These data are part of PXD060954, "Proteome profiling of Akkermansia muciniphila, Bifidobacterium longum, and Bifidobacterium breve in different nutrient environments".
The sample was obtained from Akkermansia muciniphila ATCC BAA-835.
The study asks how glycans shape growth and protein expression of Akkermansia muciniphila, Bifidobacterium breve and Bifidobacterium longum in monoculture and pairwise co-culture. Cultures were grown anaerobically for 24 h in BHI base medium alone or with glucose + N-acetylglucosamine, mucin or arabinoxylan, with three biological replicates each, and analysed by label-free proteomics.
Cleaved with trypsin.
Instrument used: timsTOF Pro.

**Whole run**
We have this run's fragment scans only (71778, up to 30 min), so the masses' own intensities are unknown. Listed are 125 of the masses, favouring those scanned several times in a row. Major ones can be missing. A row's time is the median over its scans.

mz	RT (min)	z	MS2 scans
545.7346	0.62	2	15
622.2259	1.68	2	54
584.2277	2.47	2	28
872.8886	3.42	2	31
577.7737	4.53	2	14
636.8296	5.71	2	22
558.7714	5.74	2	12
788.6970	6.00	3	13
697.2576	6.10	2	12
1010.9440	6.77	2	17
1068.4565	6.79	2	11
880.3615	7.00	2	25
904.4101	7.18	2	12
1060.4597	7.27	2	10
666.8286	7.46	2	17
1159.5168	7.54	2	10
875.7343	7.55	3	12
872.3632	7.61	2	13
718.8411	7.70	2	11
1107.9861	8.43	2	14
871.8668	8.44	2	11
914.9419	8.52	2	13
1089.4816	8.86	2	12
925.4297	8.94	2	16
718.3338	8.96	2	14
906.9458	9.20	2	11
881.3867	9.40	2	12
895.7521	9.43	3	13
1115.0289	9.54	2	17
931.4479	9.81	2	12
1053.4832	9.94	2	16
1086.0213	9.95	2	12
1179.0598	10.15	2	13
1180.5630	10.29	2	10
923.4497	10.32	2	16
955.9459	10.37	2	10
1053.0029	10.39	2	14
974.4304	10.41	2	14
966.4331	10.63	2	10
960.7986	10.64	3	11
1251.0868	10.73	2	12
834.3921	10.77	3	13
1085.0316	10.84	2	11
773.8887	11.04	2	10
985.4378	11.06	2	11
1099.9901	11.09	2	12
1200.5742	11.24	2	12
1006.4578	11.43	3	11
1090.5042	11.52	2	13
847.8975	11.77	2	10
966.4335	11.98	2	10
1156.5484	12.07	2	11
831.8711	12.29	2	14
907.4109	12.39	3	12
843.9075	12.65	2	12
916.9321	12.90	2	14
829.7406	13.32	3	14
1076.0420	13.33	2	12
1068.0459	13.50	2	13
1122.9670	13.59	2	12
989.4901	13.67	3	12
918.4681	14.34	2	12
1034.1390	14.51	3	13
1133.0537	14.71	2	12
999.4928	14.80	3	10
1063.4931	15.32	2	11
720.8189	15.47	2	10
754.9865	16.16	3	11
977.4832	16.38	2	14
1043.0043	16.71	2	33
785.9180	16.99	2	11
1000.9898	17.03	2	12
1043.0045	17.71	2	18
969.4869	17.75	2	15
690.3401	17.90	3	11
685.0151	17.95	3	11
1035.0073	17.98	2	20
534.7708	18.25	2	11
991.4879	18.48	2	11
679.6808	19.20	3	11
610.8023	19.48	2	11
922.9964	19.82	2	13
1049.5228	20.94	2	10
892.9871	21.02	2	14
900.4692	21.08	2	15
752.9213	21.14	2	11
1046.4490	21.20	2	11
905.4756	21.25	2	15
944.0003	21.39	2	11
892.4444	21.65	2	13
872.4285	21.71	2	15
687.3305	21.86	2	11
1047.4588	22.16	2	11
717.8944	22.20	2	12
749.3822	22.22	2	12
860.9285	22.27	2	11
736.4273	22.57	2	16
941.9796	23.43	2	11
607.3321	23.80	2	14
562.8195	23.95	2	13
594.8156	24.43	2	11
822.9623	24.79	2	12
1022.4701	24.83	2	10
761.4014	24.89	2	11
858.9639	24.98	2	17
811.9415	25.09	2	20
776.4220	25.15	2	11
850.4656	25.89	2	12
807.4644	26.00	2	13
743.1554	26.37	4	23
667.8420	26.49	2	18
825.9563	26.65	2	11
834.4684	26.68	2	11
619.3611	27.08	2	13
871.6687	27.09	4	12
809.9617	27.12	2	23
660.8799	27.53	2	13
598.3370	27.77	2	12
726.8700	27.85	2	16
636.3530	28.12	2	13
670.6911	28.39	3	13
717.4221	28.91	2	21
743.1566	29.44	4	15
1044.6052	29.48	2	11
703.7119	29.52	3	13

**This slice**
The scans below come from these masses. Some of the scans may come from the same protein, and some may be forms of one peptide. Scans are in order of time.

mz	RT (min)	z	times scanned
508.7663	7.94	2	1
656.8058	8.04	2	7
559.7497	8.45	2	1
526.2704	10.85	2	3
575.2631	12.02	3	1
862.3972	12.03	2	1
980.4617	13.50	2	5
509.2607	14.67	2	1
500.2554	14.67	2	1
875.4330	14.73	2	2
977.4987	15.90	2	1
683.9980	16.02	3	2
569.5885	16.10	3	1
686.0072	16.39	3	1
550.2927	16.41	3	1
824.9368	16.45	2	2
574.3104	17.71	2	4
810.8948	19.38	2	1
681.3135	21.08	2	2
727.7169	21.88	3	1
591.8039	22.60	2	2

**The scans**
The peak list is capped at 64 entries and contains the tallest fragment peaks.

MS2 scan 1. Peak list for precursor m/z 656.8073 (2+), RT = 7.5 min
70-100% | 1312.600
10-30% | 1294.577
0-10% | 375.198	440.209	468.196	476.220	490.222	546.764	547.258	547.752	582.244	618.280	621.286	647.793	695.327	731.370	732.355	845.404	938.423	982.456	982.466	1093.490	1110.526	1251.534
Sequences that fit:
* AMQHNLQDAER - secure
Source protein: oxoglutarate dehydrogenase (succinyl-transferring) (Amuc_1693, B2UM67)
What each peak is:
- 375.20: y_3 +AER
- 490.22: y_4 +D
- 618.28: y_5 +Q
- 731.37: y_6 +L
- 845.40: y_7 +N
- 982.47: y_8 +H
- 1110.53: y_9 +Q
- 621.29: y_10(2+) +M
- 468.20: b_4
- 582.24: b_5 +N
- 695.33: b_6 +L
- 938.42: b_8 +QD
- 1093.49: y_9-NH3
- 546.76: y_9-H2O(2+)
- 547.26: y_9-NH3(2+)
- 440.21: a_4
- 647.79: precursor-H2O(2+)
- 1312.60: precursor

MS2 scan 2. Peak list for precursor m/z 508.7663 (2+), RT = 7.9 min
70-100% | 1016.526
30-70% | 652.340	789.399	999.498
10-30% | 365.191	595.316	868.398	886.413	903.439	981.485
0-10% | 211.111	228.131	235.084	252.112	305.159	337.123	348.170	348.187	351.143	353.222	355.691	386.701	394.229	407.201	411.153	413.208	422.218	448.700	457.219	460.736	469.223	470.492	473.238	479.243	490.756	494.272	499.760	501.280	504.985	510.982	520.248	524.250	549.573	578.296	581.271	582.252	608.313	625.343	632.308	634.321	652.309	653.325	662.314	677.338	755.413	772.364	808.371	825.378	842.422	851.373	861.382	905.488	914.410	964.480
Sequences that fit:
* LNHGTTAFR - secure
Source protein: oxoglutarate dehydrogenase (succinyl-transferring) (Amuc_1693, B2UM67)
What each peak is:
- 494.27: y_4
- 595.32: y_5 +T
- 652.34: y_6 +G
- 789.40: y_7 +H
- 903.44: y_8 +N
- 228.13: b_2 +LN
- 365.19: b_3 +H
- 422.22: b_4 +G
- 842.42: b_8
- 305.16: y_2-NH3
- 578.30: y_5-NH3
- 634.32: y_6-H2O
- 772.36: y_7-NH3
- 886.41: y_8-NH3
- 211.11: b_2-NH3
- 348.17: b_3-NH3
- 677.34: b_7-H2O
- 825.38: b_8-NH3
- 499.76: precursor-H2O(2+)
- 1016.53: precursor

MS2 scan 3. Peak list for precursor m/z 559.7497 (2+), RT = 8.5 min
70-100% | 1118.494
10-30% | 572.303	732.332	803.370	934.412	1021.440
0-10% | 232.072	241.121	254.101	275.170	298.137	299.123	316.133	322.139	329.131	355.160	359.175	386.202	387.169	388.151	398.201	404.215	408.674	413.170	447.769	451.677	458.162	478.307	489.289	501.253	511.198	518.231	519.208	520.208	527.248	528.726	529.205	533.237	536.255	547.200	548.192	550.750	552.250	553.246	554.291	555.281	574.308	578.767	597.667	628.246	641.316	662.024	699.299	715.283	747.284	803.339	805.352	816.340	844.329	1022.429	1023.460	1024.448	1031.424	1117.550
Sequences that fit:
* PSMAC(+57.02)PAEGAK - secure
Source protein: oxoglutarate dehydrogenase (succinyl-transferring) (Amuc_1693, B2UM67)
What each peak is:
- 275.17: y_3 +GAK
- 404.22: y_4 +E
- 572.30: y_6 +PA
- 732.33: y_7 +C(+57.02)
- 803.37: y_8 +A
- 934.41: y_9 +M
- 1021.44: y_10 +S
- 316.13: b_3 +PSM
- 387.17: b_4 +A
- 547.20: b_5 +C(+57.02)
- 715.28: b_7 +PA
- 844.33: b_8 +E
- 386.20: y_4-H2O
- 554.29: y_6-H2O
- 555.28: y_6-NH3
- 359.18: a_4
- 519.21: a_5
- 816.34: a_8
- 550.75: precursor-H2O(2+)
- 1118.49: precursor
- 298.14: int(PAE)
- 355.16: int(PAEG)

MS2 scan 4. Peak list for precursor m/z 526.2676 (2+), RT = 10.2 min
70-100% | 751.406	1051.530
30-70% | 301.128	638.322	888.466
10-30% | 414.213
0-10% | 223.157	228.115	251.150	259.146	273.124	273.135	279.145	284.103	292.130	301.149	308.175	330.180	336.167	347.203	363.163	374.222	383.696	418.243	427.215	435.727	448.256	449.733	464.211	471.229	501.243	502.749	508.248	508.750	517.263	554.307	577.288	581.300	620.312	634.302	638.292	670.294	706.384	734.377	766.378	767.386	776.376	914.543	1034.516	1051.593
Sequences that fit:
* YHLGYAATR - secure
Source protein: oxoglutarate dehydrogenase (succinyl-transferring) (Amuc_1693, B2UM67)
What each peak is:
- 347.20: y_3 +ATR
- 418.24: y_4 +A
- 581.30: y_5 +Y
- 638.32: y_6 +G
- 751.41: y_7 +L
- 888.47: y_8 +H
- 301.13: b_2 +YH
- 414.21: b_3 +L
- 471.23: b_4 +G
- 634.30: b_5 +Y
- 776.38: b_7 +AA
- 330.18: y_3-NH3
- 620.31: y_6-H2O
- 734.38: y_7-NH3
- 435.73: y_8-H2O(2+)
- 273.14: a_2
- 517.26: precursor-H2O(2+)
- 1051.53: precursor
- 251.15: int(HL)
- 292.13: int(GYA)
- 363.16: int(GYAA)

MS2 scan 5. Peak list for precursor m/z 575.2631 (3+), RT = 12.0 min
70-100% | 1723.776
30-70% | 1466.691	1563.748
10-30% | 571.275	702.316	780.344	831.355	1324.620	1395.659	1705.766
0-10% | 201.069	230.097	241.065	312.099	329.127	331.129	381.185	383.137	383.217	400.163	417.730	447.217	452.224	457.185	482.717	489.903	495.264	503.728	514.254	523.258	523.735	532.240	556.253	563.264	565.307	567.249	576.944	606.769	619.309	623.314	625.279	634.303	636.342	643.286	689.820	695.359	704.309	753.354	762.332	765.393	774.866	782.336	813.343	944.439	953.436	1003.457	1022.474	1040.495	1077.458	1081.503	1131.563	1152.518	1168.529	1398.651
Sequences that fit:
* C(+57.02)PAAGVSHIEMGMAHR - secure
Source protein: oxoglutarate dehydrogenase (succinyl-transferring) (Amuc_1693, B2UM67)
What each peak is:
- 383.22: y_3 +AHR
- 514.25: y_4 +M
- 571.28: y_5 +G
- 702.32: y_6 +M
- 831.36: y_7 +E
- 944.44: y_8 +I
- 1081.50: y_9 +H
- 1168.53: y_10 +S
- 634.30: y_11(2+) +V
- 1324.62: y_12 +G
- 1395.66: y_13 +A
- 1466.69: y_14 +A
- 1563.75: y_15 +P
- 329.13: b_3 +C(+57.02)PA
- 400.16: b_4 +A
- 457.19: b_5 +G
- 556.25: b_6 +V
- 643.29: b_7 +S
- 780.34: b_8 +H
- 447.22: b_9(2+) +I
- 1022.47: b_10 +E
- 813.34: y_7-H2O
- 689.82: y_13-NH3(2+)
- 625.28: b_7-H2O
- 762.33: b_8-H2O
- 230.10: a_2
- 1723.78: precursor
- 381.19: int(GVSH)

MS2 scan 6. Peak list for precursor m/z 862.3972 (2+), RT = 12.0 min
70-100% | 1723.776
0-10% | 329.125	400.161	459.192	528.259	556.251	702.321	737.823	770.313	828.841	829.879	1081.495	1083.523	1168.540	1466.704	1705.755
The same neutral mass as scan 5, in a different charge state and at about the same time. Recurring here: that scan's b_3, b_4, b_6, y_6, y_9, y_10 and y_14.
Sequences that fit:
* C(+57.02)PAAGVSHIEMGMAHR - probable
Source protein: oxoglutarate dehydrogenase (succinyl-transferring) (Amuc_1693, B2UM67)
What each peak is:
- 702.32: y_6
- 1081.50: y_9 +HIE
- 1168.54: y_10 +S
- 1466.70: y_14
- 329.13: b_3 +C(+57.02)PA
- 400.16: b_4 +A
- 556.25: b_6 +GV
- 528.26: a_6
- 1723.78: precursor

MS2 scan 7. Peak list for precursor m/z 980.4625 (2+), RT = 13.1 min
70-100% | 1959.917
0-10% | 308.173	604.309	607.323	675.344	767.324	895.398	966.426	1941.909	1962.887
Sequences that fit:
* LGHNETDQAAFTAPMQTK - probable
Source protein: oxoglutarate dehydrogenase (succinyl-transferring) (Amuc_1693, B2UM67)
What each peak is:
- 604.31: y_5
- 675.34: y_6 +A
- 308.17: b_3 +LGH
- 767.32: b_7
- 895.40: b_8 +Q
- 966.43: b_9 +A
- 1959.92: precursor

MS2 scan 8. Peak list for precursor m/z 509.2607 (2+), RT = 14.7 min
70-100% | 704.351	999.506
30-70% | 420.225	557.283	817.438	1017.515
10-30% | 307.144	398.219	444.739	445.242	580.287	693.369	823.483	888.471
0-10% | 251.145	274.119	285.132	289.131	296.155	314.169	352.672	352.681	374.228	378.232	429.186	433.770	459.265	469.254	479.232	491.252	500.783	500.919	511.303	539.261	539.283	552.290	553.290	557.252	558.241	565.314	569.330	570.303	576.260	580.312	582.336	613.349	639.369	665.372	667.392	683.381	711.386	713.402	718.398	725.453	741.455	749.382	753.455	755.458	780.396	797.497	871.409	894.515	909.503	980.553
Sequences that fit:
* EALFHLC(+57.02)K - secure
Source protein: oxoglutarate dehydrogenase (succinyl-transferring) (Amuc_1693, B2UM67)
What each peak is:
- 307.14: y_2 +C(+57.02)K
- 420.23: y_3 +L
- 557.28: y_4 +H
- 704.35: y_5 +F
- 352.68: y_5(2+)
- 817.44: y_6 +L
- 888.47: y_7 +A
- 444.74: y_7(2+)
- 314.17: b_3 +EAL
- 711.39: b_6 +FHL
- 871.41: b_7 +C(+57.02)
- 289.13: y_2-H2O
- 580.29: b_5-H2O
- 693.37: b_6-H2O
- 683.38: a_6
- 1017.52: precursor
- 274.12: int(LC(+57.02))
- 285.13: int(FH)
- 398.22: int(LFH)
- 469.25: int(ALFH)
- 511.30: int(LFHL)

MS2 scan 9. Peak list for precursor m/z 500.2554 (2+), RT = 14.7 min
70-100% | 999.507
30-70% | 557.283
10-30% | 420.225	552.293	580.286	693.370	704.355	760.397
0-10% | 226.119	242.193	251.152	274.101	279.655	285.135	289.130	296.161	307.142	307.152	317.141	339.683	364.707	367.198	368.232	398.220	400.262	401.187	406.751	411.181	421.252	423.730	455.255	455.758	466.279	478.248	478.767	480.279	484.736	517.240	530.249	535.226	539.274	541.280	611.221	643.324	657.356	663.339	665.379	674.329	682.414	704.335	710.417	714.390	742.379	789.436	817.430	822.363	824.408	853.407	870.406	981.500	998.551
Against scan 8, this peptide measures about 18.01 Da lighter. The peaks in common include that scan's y_2, y_3, y_4, y_5 and y_6. Shifted by that mass: scan 8's b_3 to 296.16, b_6 to 693.37, b_7 to 853.41.
Sequences that fit:
* (-18.01)-EALFHLC(+57.02)K - favoured
Source protein: oxoglutarate dehydrogenase (succinyl-transferring) (Amuc_1693, B2UM67), if the peptide is right
What each peak is:
- 307.14: y_2 +C(+57.02)K
- 420.23: y_3 +L
- 557.28: y_4 +H
- 704.36: y_5 +F
- 817.43: y_6 +L
- 296.16: b_3 +(-18.01)-EAL
- 580.29: b_5 +FH
- 693.37: b_6 +L
- 853.41: b_7 +C(+57.02)
- 289.13: y_2-H2O
- 539.27: y_4-H2O
- 552.29: a_5
- 665.38: a_6
- 999.51: precursor
- 398.22: int(LFH)
- 411.18: int(HLC(+57.02))

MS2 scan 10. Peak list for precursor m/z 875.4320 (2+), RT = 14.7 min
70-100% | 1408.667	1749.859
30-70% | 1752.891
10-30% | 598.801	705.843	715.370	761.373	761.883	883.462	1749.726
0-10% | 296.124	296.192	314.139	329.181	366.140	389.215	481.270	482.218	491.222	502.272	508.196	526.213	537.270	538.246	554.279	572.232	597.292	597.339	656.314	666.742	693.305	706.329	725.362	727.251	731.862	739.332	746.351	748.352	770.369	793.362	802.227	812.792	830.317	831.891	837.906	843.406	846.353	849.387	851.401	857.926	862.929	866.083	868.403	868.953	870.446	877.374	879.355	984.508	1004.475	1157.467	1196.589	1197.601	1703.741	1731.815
Sequences that fit:
* EVLPDPDTPAPDQVTR - probable
Source protein: oxoglutarate dehydrogenase (succinyl-transferring) (Amuc_1693, B2UM67)
What each peak is:
- 715.37: y_6
- 883.46: y_8 +PA
- 984.51: y_9 +T
- 1196.59: y_11 +PD
- 598.80: y_11(2+)
- 656.31: y_12(2+) +D
- 1408.67: y_13 +P
- 761.37: y_14(2+) +L
- 554.28: b_5
- 748.35: b_7-H2O
- 849.39: b_8-H2O
- 1749.86: precursor
- 329.18: int(QVT)
- 526.21: int(PDPDT)
- 1197.60: y_11 M+1

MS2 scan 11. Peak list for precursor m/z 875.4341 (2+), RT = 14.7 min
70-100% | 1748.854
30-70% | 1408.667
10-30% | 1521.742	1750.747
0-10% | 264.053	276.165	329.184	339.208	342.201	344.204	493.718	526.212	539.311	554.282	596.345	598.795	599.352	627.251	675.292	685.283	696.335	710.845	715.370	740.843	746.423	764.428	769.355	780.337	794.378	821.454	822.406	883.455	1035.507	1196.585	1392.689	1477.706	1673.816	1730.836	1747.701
The same precursor as scan 10 and at about the same time. Recurring here: that scan's b_5, y_6, y_8, y_11, y_11(2+) and y_13.
Sequences that fit:
* EVLPDPDTPAPDQVTR - probable
Source protein: oxoglutarate dehydrogenase (succinyl-transferring) (Amuc_1693, B2UM67)
What each peak is:
- 276.17: y_2 +TR
- 715.37: y_6
- 883.46: y_8 +PA
- 1196.59: y_11 +PDT
- 598.80: y_11(2+)
- 1408.67: y_13 +PD
- 1521.74: y_14 +L
- 342.20: b_3 +EVL
- 554.28: b_5 +PD
- 1035.51: b_10
- 526.21: int(PDPDT)

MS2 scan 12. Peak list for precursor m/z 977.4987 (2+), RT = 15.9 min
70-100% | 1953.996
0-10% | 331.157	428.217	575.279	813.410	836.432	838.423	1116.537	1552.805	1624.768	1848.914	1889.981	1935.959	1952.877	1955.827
Sequences that fit:
* LSSNPSHLEAVYPVVEGR - uncertain
Source protein: oxoglutarate dehydrogenase (succinyl-transferring) (Amuc_1693, B2UM67), if the peptide is right
What each peak is:
- 1552.81: y_14
- 836.43: b_8
- 1954.00: precursor

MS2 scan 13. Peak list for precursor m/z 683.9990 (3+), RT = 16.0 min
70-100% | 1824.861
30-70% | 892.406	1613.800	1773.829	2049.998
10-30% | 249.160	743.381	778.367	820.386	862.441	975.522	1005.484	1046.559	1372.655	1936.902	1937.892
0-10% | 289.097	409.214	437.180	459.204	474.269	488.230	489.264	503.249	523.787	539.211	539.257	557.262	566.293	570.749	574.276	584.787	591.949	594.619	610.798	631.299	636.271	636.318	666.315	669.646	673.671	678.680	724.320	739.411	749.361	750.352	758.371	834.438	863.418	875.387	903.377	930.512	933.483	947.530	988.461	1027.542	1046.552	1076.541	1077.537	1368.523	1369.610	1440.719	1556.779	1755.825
Sequences that fit:
* IYC(+57.02)GAIGFEYHHIDNLK - secure
Source protein: oxoglutarate dehydrogenase (succinyl-transferring) (Amuc_1693, B2UM67)
What each peak is:
- 489.26: y_4
- 739.41: y_6 +HI
- 584.79: y_9(2+) +EYH
- 1372.66: y_11 +GF
- 743.38: y_12(2+) +I
- 1556.78: y_13 +A
- 1613.80: y_14 +G
- 1773.83: y_15 +C(+57.02)
- 591.95: y_15(3+)
- 1936.90: y_16 +Y
- 437.18: b_3 +IYC(+57.02)
- 1755.83: y_15-H2O
- 249.16: a_2
- 289.10: int(C(+57.02)GA)
- 1937.89: y_16 M+1

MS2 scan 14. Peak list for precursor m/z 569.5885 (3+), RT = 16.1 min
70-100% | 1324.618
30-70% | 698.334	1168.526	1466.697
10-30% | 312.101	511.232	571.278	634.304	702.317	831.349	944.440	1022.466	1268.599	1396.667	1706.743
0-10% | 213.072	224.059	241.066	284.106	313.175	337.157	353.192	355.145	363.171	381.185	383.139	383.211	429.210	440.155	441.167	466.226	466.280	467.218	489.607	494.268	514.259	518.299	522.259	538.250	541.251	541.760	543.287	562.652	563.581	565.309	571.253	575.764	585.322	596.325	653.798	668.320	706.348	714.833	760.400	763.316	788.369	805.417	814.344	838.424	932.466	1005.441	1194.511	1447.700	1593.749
Compared with scan 5, this peptide measures about 17.02 Da lighter. Recurring here: that scan's y_5, y_6, y_7, y_8, y_10, y_11(2+), y_12 and y_14. Moved by the same mass: scan 5's b_3 to 312.10, b_4 to 383.14, b_5 to 440.16, b_8 to 763.32, b_10 to 1005.44.
Sequences that fit:
* C(+39.99)PAAGVSHIEMGMAHR - favoured
Source protein: oxoglutarate dehydrogenase (succinyl-transferring) (Amuc_1693, B2UM67), if the peptide is right
What each peak is:
- 383.21: y_3 +AHR
- 514.26: y_4 +M
- 571.28: y_5 +G
- 702.32: y_6 +M
- 831.35: y_7 +E
- 944.44: y_8 +I
- 541.25: y_9(2+) +H
- 1168.53: y_10 +S
- 634.30: y_11(2+) +V
- 1324.62: y_12 +G
- 698.33: y_13(2+) +A
- 1466.70: y_14 +A
- 241.07: b_2 +C(+39.99)P
- 312.10: b_3 +A
- 383.14: b_4 +A
- 440.16: b_5 +G
- 763.32: b_8 +VSH
- 1005.44: b_10 +IE
- 814.34: y_7-NH3
- 575.76: y_10-H2O(2+)
- 653.80: y_12-H2O(2+)
- 213.07: a_2
- 284.11: a_3
- 355.15: a_4
- 563.58: precursor-H2O(3+)
- 1706.74: precursor
- 381.19: int(GVSH)
- 511.23: int(HIEM)

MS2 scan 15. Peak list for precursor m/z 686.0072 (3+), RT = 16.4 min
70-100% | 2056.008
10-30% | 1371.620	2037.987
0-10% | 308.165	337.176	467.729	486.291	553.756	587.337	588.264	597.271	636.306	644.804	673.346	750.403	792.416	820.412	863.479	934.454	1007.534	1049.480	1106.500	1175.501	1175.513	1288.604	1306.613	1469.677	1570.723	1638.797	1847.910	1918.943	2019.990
Sequences that fit:
* HAVLHDFNDGSLYTPLEK - secure
Source protein: oxoglutarate dehydrogenase (succinyl-transferring) (Amuc_1693, B2UM67)
What each peak is:
- 486.29: y_4
- 587.34: y_5 +T
- 750.40: y_6 +Y
- 863.48: y_7 +L
- 1007.53: y_9 +GS
- 1847.91: y_16
- 1918.94: y_17 +A
- 673.35: b_6
- 337.18: b_6(2+)
- 820.41: b_7 +F
- 934.45: b_8 +N
- 467.73: b_8(2+)
- 1049.48: b_9 +D
- 1106.50: b_10 +G
- 553.76: b_10(2+)
- 597.27: b_11(2+) +S
- 1306.61: b_12 +L
- 1469.68: b_13 +Y
- 1570.72: b_14 +T
- 1175.51: b_11-H2O
- 588.26: b_11-H2O(2+)
- 1288.60: b_12-H2O
- 644.80: b_12-H2O(2+)
- 792.42: a_7
- 2056.01: precursor

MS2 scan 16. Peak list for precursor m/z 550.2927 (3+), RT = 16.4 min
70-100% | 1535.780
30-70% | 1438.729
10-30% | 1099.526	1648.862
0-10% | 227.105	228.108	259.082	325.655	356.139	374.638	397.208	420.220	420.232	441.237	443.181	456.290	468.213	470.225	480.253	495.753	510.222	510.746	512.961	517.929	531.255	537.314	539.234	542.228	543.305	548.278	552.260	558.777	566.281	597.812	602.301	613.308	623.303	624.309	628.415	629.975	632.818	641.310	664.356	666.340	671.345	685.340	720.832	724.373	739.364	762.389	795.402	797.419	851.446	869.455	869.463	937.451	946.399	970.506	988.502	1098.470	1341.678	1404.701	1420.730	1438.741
Sequences that fit:
* LPPEEITALHQSWK - secure
Source protein: oxoglutarate dehydrogenase (succinyl-transferring) (Amuc_1693, B2UM67)
What each peak is:
- 420.22: y_3 +SWK
- 548.28: y_4 +Q
- 685.34: y_5 +H
- 869.46: y_7 +AL
- 970.51: y_8 +T
- 1341.68: y_11 +EEI
- 671.35: y_11(2+)
- 1438.73: y_12 +P
- 1535.78: y_13 +P
- 566.28: b_5
- 851.45: b_8 +ITA
- 531.26: y_4-NH3
- 597.81: y_10-H2O(2+)
- 1420.73: y_12-H2O
- 1648.86: precursor
- 539.23: int(HQSW)
- 641.31: int(PEEITA)

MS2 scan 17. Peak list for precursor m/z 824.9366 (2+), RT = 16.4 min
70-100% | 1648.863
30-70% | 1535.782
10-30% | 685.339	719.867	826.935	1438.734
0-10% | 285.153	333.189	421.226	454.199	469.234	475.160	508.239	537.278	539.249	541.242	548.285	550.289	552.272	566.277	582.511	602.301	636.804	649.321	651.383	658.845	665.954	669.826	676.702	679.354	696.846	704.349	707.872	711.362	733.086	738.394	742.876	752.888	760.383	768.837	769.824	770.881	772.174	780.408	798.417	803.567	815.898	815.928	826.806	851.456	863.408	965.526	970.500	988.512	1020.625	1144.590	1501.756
The same neutral mass as scan 16, in a different charge state and at about the same time. The peaks in common include that scan's b_5, b_8, y_4, y_5, y_8, y_12 and y_13.
Sequences that fit:
* LPPEEITALHQSWK - secure
Source protein: oxoglutarate dehydrogenase (succinyl-transferring) (Amuc_1693, B2UM67)
What each peak is:
- 333.19: y_2 +WK
- 548.29: y_4 +QS
- 685.34: y_5 +H
- 798.42: y_6 +L
- 970.50: y_8 +TA
- 1438.73: y_12
- 719.87: y_12(2+)
- 1535.78: y_13 +P
- 566.28: b_5
- 679.35: b_6 +I
- 780.41: b_7 +T
- 851.46: b_8 +A
- 658.85: b_12(2+)
- 711.36: y_12-NH3(2+)
- 742.88: b_13-H2O(2+)
- 815.93: precursor-H2O(2+)
- 1648.86: precursor

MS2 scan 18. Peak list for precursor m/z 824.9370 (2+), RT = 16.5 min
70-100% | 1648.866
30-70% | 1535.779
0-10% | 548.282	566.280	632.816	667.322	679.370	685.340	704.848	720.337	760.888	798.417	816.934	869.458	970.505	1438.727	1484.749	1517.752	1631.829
Same precursor as scan 17 and at about the same time. Recurring here: that scan's b_5, b_6, y_4, y_5, y_6, y_8, y_12 and y_13.
Sequences that fit:
* LPPEEITALHQSWK - secure
Source protein: oxoglutarate dehydrogenase (succinyl-transferring) (Amuc_1693, B2UM67)
What each peak is:
- 548.28: y_4
- 685.34: y_5 +H
- 798.42: y_6 +L
- 869.46: y_7 +A
- 970.51: y_8 +T
- 1438.73: y_12
- 1535.78: y_13 +P
- 566.28: b_5
- 679.37: b_6 +I
- 667.32: y_5-H2O
- 1484.75: b_13-H2O
- 1648.87: precursor

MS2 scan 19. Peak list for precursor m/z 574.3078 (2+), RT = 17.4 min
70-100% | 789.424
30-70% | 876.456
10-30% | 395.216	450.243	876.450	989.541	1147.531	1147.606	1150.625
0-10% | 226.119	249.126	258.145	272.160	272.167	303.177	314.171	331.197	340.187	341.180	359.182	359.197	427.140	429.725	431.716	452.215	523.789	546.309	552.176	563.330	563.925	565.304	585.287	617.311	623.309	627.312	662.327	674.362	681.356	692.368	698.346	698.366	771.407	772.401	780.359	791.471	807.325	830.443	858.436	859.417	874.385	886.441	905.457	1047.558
Sequences that fit:
* TGISPELFQR - secure
Source protein: oxoglutarate dehydrogenase (succinyl-transferring) (Amuc_1693, B2UM67)
What each peak is:
- 303.18: y_2 +QR
- 450.24: y_3 +F
- 563.33: y_4 +L
- 692.37: y_5 +E
- 789.42: y_6 +P
- 395.22: y_6(2+)
- 876.46: y_7 +S
- 989.54: y_8 +I
- 523.79: y_9(2+) +G
- 272.16: b_3 +TGI
- 359.20: b_4 +S
- 585.29: b_6 +PE
- 698.37: b_7 +L
- 674.36: y_5-H2O
- 771.41: y_6-H2O
- 772.40: y_6-NH3
- 858.44: y_7-H2O
- 429.73: y_7-H2O(2+)
- 341.18: b_4-H2O
- 331.20: a_4
- 565.30: precursor-H2O(2+)
- 1147.61: precursor
- 258.15: int(GIS)
- 340.19: int(PEL)

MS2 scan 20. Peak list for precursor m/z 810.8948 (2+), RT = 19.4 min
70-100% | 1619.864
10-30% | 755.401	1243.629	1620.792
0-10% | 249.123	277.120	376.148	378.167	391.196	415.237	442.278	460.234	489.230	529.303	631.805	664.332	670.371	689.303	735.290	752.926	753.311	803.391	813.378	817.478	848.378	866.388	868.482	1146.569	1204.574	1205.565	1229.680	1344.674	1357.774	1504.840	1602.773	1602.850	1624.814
Sequences that fit:
* EFTPDYLPESPIGR - secure
Source protein: oxoglutarate dehydrogenase (succinyl-transferring) (Amuc_1693, B2UM67)
What each peak is:
- 442.28: y_4
- 529.30: y_5 +S
- 755.40: y_7 +PE
- 868.48: y_8 +L
- 1146.57: y_10 +DY
- 1243.63: y_11 +P
- 1344.67: y_12 +T
- 277.12: b_2 +EF
- 378.17: b_3 +T
- 753.31: b_6 +PDY
- 866.39: b_7 +L
- 664.33: y_12-NH3(2+)
- 735.29: b_6-H2O
- 848.38: b_7-H2O
- 249.12: a_2
- 1620.79: precursor
- 376.15: int(PDY)
- 489.23: int(PDYL)
Probable second peptide in the scan: DFKPSDLPPYTLVK (2+, m/z 810.43): b_3 391.20, b_7 803.39, y_7 817.48, y_11 1229.68, y_12 1357.77, y_13 1504.84

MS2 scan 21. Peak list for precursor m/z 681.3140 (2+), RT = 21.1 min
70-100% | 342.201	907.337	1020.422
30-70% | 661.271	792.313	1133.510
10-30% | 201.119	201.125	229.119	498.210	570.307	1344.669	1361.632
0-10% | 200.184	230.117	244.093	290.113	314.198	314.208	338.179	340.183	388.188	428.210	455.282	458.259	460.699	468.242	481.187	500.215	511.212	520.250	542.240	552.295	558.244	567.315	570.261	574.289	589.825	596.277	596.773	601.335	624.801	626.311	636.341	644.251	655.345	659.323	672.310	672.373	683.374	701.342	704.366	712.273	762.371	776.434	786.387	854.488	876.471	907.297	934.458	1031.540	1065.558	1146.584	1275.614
Sequences that fit:
* DIILDMYC(+57.02)YR - secure
Source protein: oxoglutarate dehydrogenase (succinyl-transferring) (Amuc_1693, B2UM67)
What each peak is:
- 338.18: y_2 +YR
- 498.21: y_3 +C(+57.02)
- 661.27: y_4 +Y
- 792.31: y_5 +M
- 907.34: y_6 +D
- 1020.42: y_7 +L
- 1133.51: y_8 +I
- 229.12: b_2 +DI
- 342.20: b_3 +I
- 455.28: b_4 +L
- 570.31: b_5 +D
- 701.34: b_6 +M
- 481.19: y_3-NH3
- 644.25: y_4-NH3
- 558.24: y_8-H2O(2+)
- 552.30: b_5-H2O
- 201.13: a_2
- 314.21: a_3
- 672.31: precursor-H2O(2+)

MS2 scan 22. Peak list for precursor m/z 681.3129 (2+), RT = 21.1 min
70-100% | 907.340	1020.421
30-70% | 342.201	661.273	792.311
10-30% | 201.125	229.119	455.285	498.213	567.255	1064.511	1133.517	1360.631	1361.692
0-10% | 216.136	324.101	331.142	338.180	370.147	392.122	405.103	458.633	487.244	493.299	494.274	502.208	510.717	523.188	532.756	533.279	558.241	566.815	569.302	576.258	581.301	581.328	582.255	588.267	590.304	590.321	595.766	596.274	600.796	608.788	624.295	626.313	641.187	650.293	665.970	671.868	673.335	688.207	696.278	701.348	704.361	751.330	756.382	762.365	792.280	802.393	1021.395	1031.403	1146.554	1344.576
Same precursor as scan 21 and at about the same time. The peaks in common include that scan's b_6, y_2, y_3, y_4, y_5, y_6, y_7 and y_8.
Sequences that fit:
* DIILDMYC(+57.02)YR - secure
Source protein: oxoglutarate dehydrogenase (succinyl-transferring) (Amuc_1693, B2UM67)
What each peak is:
- 338.18: y_2 +YR
- 498.21: y_3 +C(+57.02)
- 661.27: y_4 +Y
- 792.31: y_5 +M
- 907.34: y_6 +D
- 1020.42: y_7 +L
- 510.72: y_7(2+)
- 1133.52: y_8 +I
- 567.26: y_8(2+)
- 229.12: b_2 +DI
- 342.20: b_3 +I
- 455.29: b_4 +L
- 701.35: b_6 +DM
- 502.21: y_7-NH3(2+)
- 201.13: a_2
- 324.10: int(YC(+57.02))

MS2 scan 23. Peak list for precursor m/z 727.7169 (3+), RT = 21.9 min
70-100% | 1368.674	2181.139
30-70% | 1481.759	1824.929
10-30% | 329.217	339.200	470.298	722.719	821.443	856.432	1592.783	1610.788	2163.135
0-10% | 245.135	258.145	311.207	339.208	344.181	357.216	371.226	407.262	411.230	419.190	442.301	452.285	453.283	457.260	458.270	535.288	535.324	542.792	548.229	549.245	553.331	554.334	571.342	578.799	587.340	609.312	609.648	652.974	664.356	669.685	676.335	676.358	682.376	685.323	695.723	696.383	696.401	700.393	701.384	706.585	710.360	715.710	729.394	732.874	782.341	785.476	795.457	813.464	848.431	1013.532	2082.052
Sequences that fit:
* VGSILTELPDSFTPHPTLEK - secure
Source protein: oxoglutarate dehydrogenase (succinyl-transferring) (Amuc_1693, B2UM67)
What each peak is:
- 587.34: y_5
- 821.44: y_7 +PH
- 411.23: y_7(2+)
- 535.29: y_9(2+) +FT
- 578.80: y_10(2+) +S
- 1368.67: y_12 +PD
- 1481.76: y_13 +L
- 1610.79: y_14 +E
- 856.43: y_15(2+) +T
- 1824.93: y_16 +L
- 2082.05: y_19 +GSI
- 357.22: b_4
- 470.30: b_5 +L
- 571.34: b_6 +T
- 700.39: b_7 +E
- 813.46: b_8 +L
- 258.15: y_2-H2O
- 371.23: y_3-H2O
- 676.34: y_12-NH3(2+)
- 732.87: y_13-NH3(2+)
- 1592.78: y_14-H2O
- 339.20: b_4-H2O
- 452.29: b_5-H2O
- 553.33: b_6-H2O
- 682.38: b_7-H2O
- 795.46: b_8-H2O
- 329.22: a_4
- 442.30: a_5
- 785.48: a_8
- 2181.14: precursor
- 344.18: int(LTE)
- 548.23: int(PDSFT)

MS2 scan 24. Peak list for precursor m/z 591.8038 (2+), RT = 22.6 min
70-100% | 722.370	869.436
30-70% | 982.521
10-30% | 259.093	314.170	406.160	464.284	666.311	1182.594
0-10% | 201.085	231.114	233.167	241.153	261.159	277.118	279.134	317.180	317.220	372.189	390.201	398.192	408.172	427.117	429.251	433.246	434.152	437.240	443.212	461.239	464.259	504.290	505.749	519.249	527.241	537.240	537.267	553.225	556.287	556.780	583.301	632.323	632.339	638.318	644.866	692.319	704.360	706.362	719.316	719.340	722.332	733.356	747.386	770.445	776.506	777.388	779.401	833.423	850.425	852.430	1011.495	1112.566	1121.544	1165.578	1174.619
Sequences that fit:
* AELFEEFLGK - secure
Source protein: oxoglutarate dehydrogenase (succinyl-transferring) (Amuc_1693, B2UM67)
What each peak is:
- 317.22: y_3 +LGK
- 464.28: y_4 +F
- 722.37: y_6 +EE
- 869.44: y_7 +F
- 982.52: y_8 +L
- 556.29: y_9(2+) +E
- 201.09: b_2 +AE
- 314.17: b_3 +L
- 461.24: b_4 +F
- 719.32: b_6 +EE
- 704.36: y_6-H2O
- 433.25: a_4
- 1182.59: precursor
- 259.09: int(EE)
- 261.16: int(LF)
- 277.12: int(FE)
- 372.19: int(ELF-H2O)
- 390.20: int(ELF)
- 406.16: int(FEE)
- 553.23: int(FEEF)

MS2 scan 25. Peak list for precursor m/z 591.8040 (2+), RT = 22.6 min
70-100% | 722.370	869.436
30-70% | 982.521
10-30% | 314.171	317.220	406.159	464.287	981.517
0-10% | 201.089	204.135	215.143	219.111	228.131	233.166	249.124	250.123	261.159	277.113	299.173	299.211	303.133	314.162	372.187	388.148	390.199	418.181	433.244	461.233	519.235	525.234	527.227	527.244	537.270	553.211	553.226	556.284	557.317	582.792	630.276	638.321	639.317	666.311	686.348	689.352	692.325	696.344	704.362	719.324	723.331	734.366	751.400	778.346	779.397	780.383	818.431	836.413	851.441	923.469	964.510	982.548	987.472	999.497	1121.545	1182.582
Same precursor as scan 24 and at about the same time. Shared peaks include scan 24's b_4, b_6, y_3, y_4, y_6, y_7, y_8 and y_9(2+).
Sequences that fit:
* AELFEEFLGK - secure
Source protein: oxoglutarate dehydrogenase (succinyl-transferring) (Amuc_1693, B2UM67)
What each peak is:
- 204.14: y_2 +GK
- 317.22: y_3 +L
- 464.29: y_4 +F
- 722.37: y_6 +EE
- 869.44: y_7 +F
- 982.52: y_8 +L
- 556.28: y_9(2+) +E
- 201.09: b_2 +AE
- 314.17: b_3 +L
- 461.23: b_4 +F
- 719.32: b_6 +EE
- 704.36: y_6-H2O
- 851.44: y_7-H2O
- 964.51: y_8-H2O
- 433.24: a_4
- 582.79: precursor-H2O(2+)
- 233.17: int(LF-CO)
- 261.16: int(LF)
- 388.15: int(FEE-H2O)
- 390.20: int(ELF)
- 406.16: int(FEE)
- 553.23: int(FEEF)

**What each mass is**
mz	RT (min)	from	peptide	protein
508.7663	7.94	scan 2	LNHGTTAFR	oxoglutarate dehydrogenase (succinyl-transferring) (B2UM67)
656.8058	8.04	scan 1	AMQHNLQDAER	oxoglutarate dehydrogenase (succinyl-transferring) (B2UM67)
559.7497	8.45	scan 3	PSMAC(+57.02)PAEGAK	oxoglutarate dehydrogenase (succinyl-transferring) (B2UM67)
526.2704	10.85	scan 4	YHLGYAATR	oxoglutarate dehydrogenase (succinyl-transferring) (B2UM67)
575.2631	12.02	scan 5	C(+57.02)PAAGVSHIEMGMAHR	oxoglutarate dehydrogenase (succinyl-transferring) (B2UM67)
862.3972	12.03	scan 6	C(+57.02)PAAGVSHIEMGMAHR	oxoglutarate dehydrogenase (succinyl-transferring) (B2UM67)
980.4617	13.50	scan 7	LGHNETDQAAFTAPMQTK	oxoglutarate dehydrogenase (succinyl-transferring) (B2UM67)
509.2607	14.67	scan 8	EALFHLC(+57.02)K	oxoglutarate dehydrogenase (succinyl-transferring) (B2UM67)
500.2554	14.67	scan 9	(-18.01)-EALFHLC(+57.02)K (uncertain)	oxoglutarate dehydrogenase (succinyl-transferring) (B2UM67), if the peptide is right
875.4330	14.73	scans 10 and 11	EVLPDPDTPAPDQVTR	oxoglutarate dehydrogenase (succinyl-transferring) (B2UM67)
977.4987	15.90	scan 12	LSSNPSHLEAVYPVVEGR (uncertain)	oxoglutarate dehydrogenase (succinyl-transferring) (B2UM67), if the peptide is right
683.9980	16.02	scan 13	IYC(+57.02)GAIGFEYHHIDNLK	oxoglutarate dehydrogenase (succinyl-transferring) (B2UM67)
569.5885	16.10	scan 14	C(+39.99)PAAGVSHIEMGMAHR (uncertain)	oxoglutarate dehydrogenase (succinyl-transferring) (B2UM67), if the peptide is right
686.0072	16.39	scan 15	HAVLHDFNDGSLYTPLEK	oxoglutarate dehydrogenase (succinyl-transferring) (B2UM67)
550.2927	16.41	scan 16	LPPEEITALHQSWK	oxoglutarate dehydrogenase (succinyl-transferring) (B2UM67)
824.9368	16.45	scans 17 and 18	LPPEEITALHQSWK	oxoglutarate dehydrogenase (succinyl-transferring) (B2UM67)
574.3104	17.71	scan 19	TGISPELFQR	oxoglutarate dehydrogenase (succinyl-transferring) (B2UM67)
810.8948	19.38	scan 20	EFTPDYLPESPIGR	oxoglutarate dehydrogenase (succinyl-transferring) (B2UM67)
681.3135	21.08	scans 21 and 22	DIILDMYC(+57.02)YR	oxoglutarate dehydrogenase (succinyl-transferring) (B2UM67)
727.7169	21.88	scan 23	VGSILTELPDSFTPHPTLEK	oxoglutarate dehydrogenase (succinyl-transferring) (B2UM67)
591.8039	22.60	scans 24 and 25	AELFEEFLGK	oxoglutarate dehydrogenase (succinyl-transferring) (B2UM67)

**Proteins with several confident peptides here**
- Scans 1, 2, 3, 4, 5, 6, 7, 8, 10, 11, 13, 15, 16, 17, 18, 19, 20, 21, 22, 23, 24 and 25: 16 peptides of oxoglutarate dehydrogenase (succinyl-transferring) (Amuc_1693, B2UM67). These scans cover residues 9-22, 144-160, 185-202, 229-244, 264-277, 282-290, 321-331, 431-440, 442-459, 532-561, 613-639, 788-803 and 890-900 of its 921 residues. Scans 9, 12 and 14 may belong here too.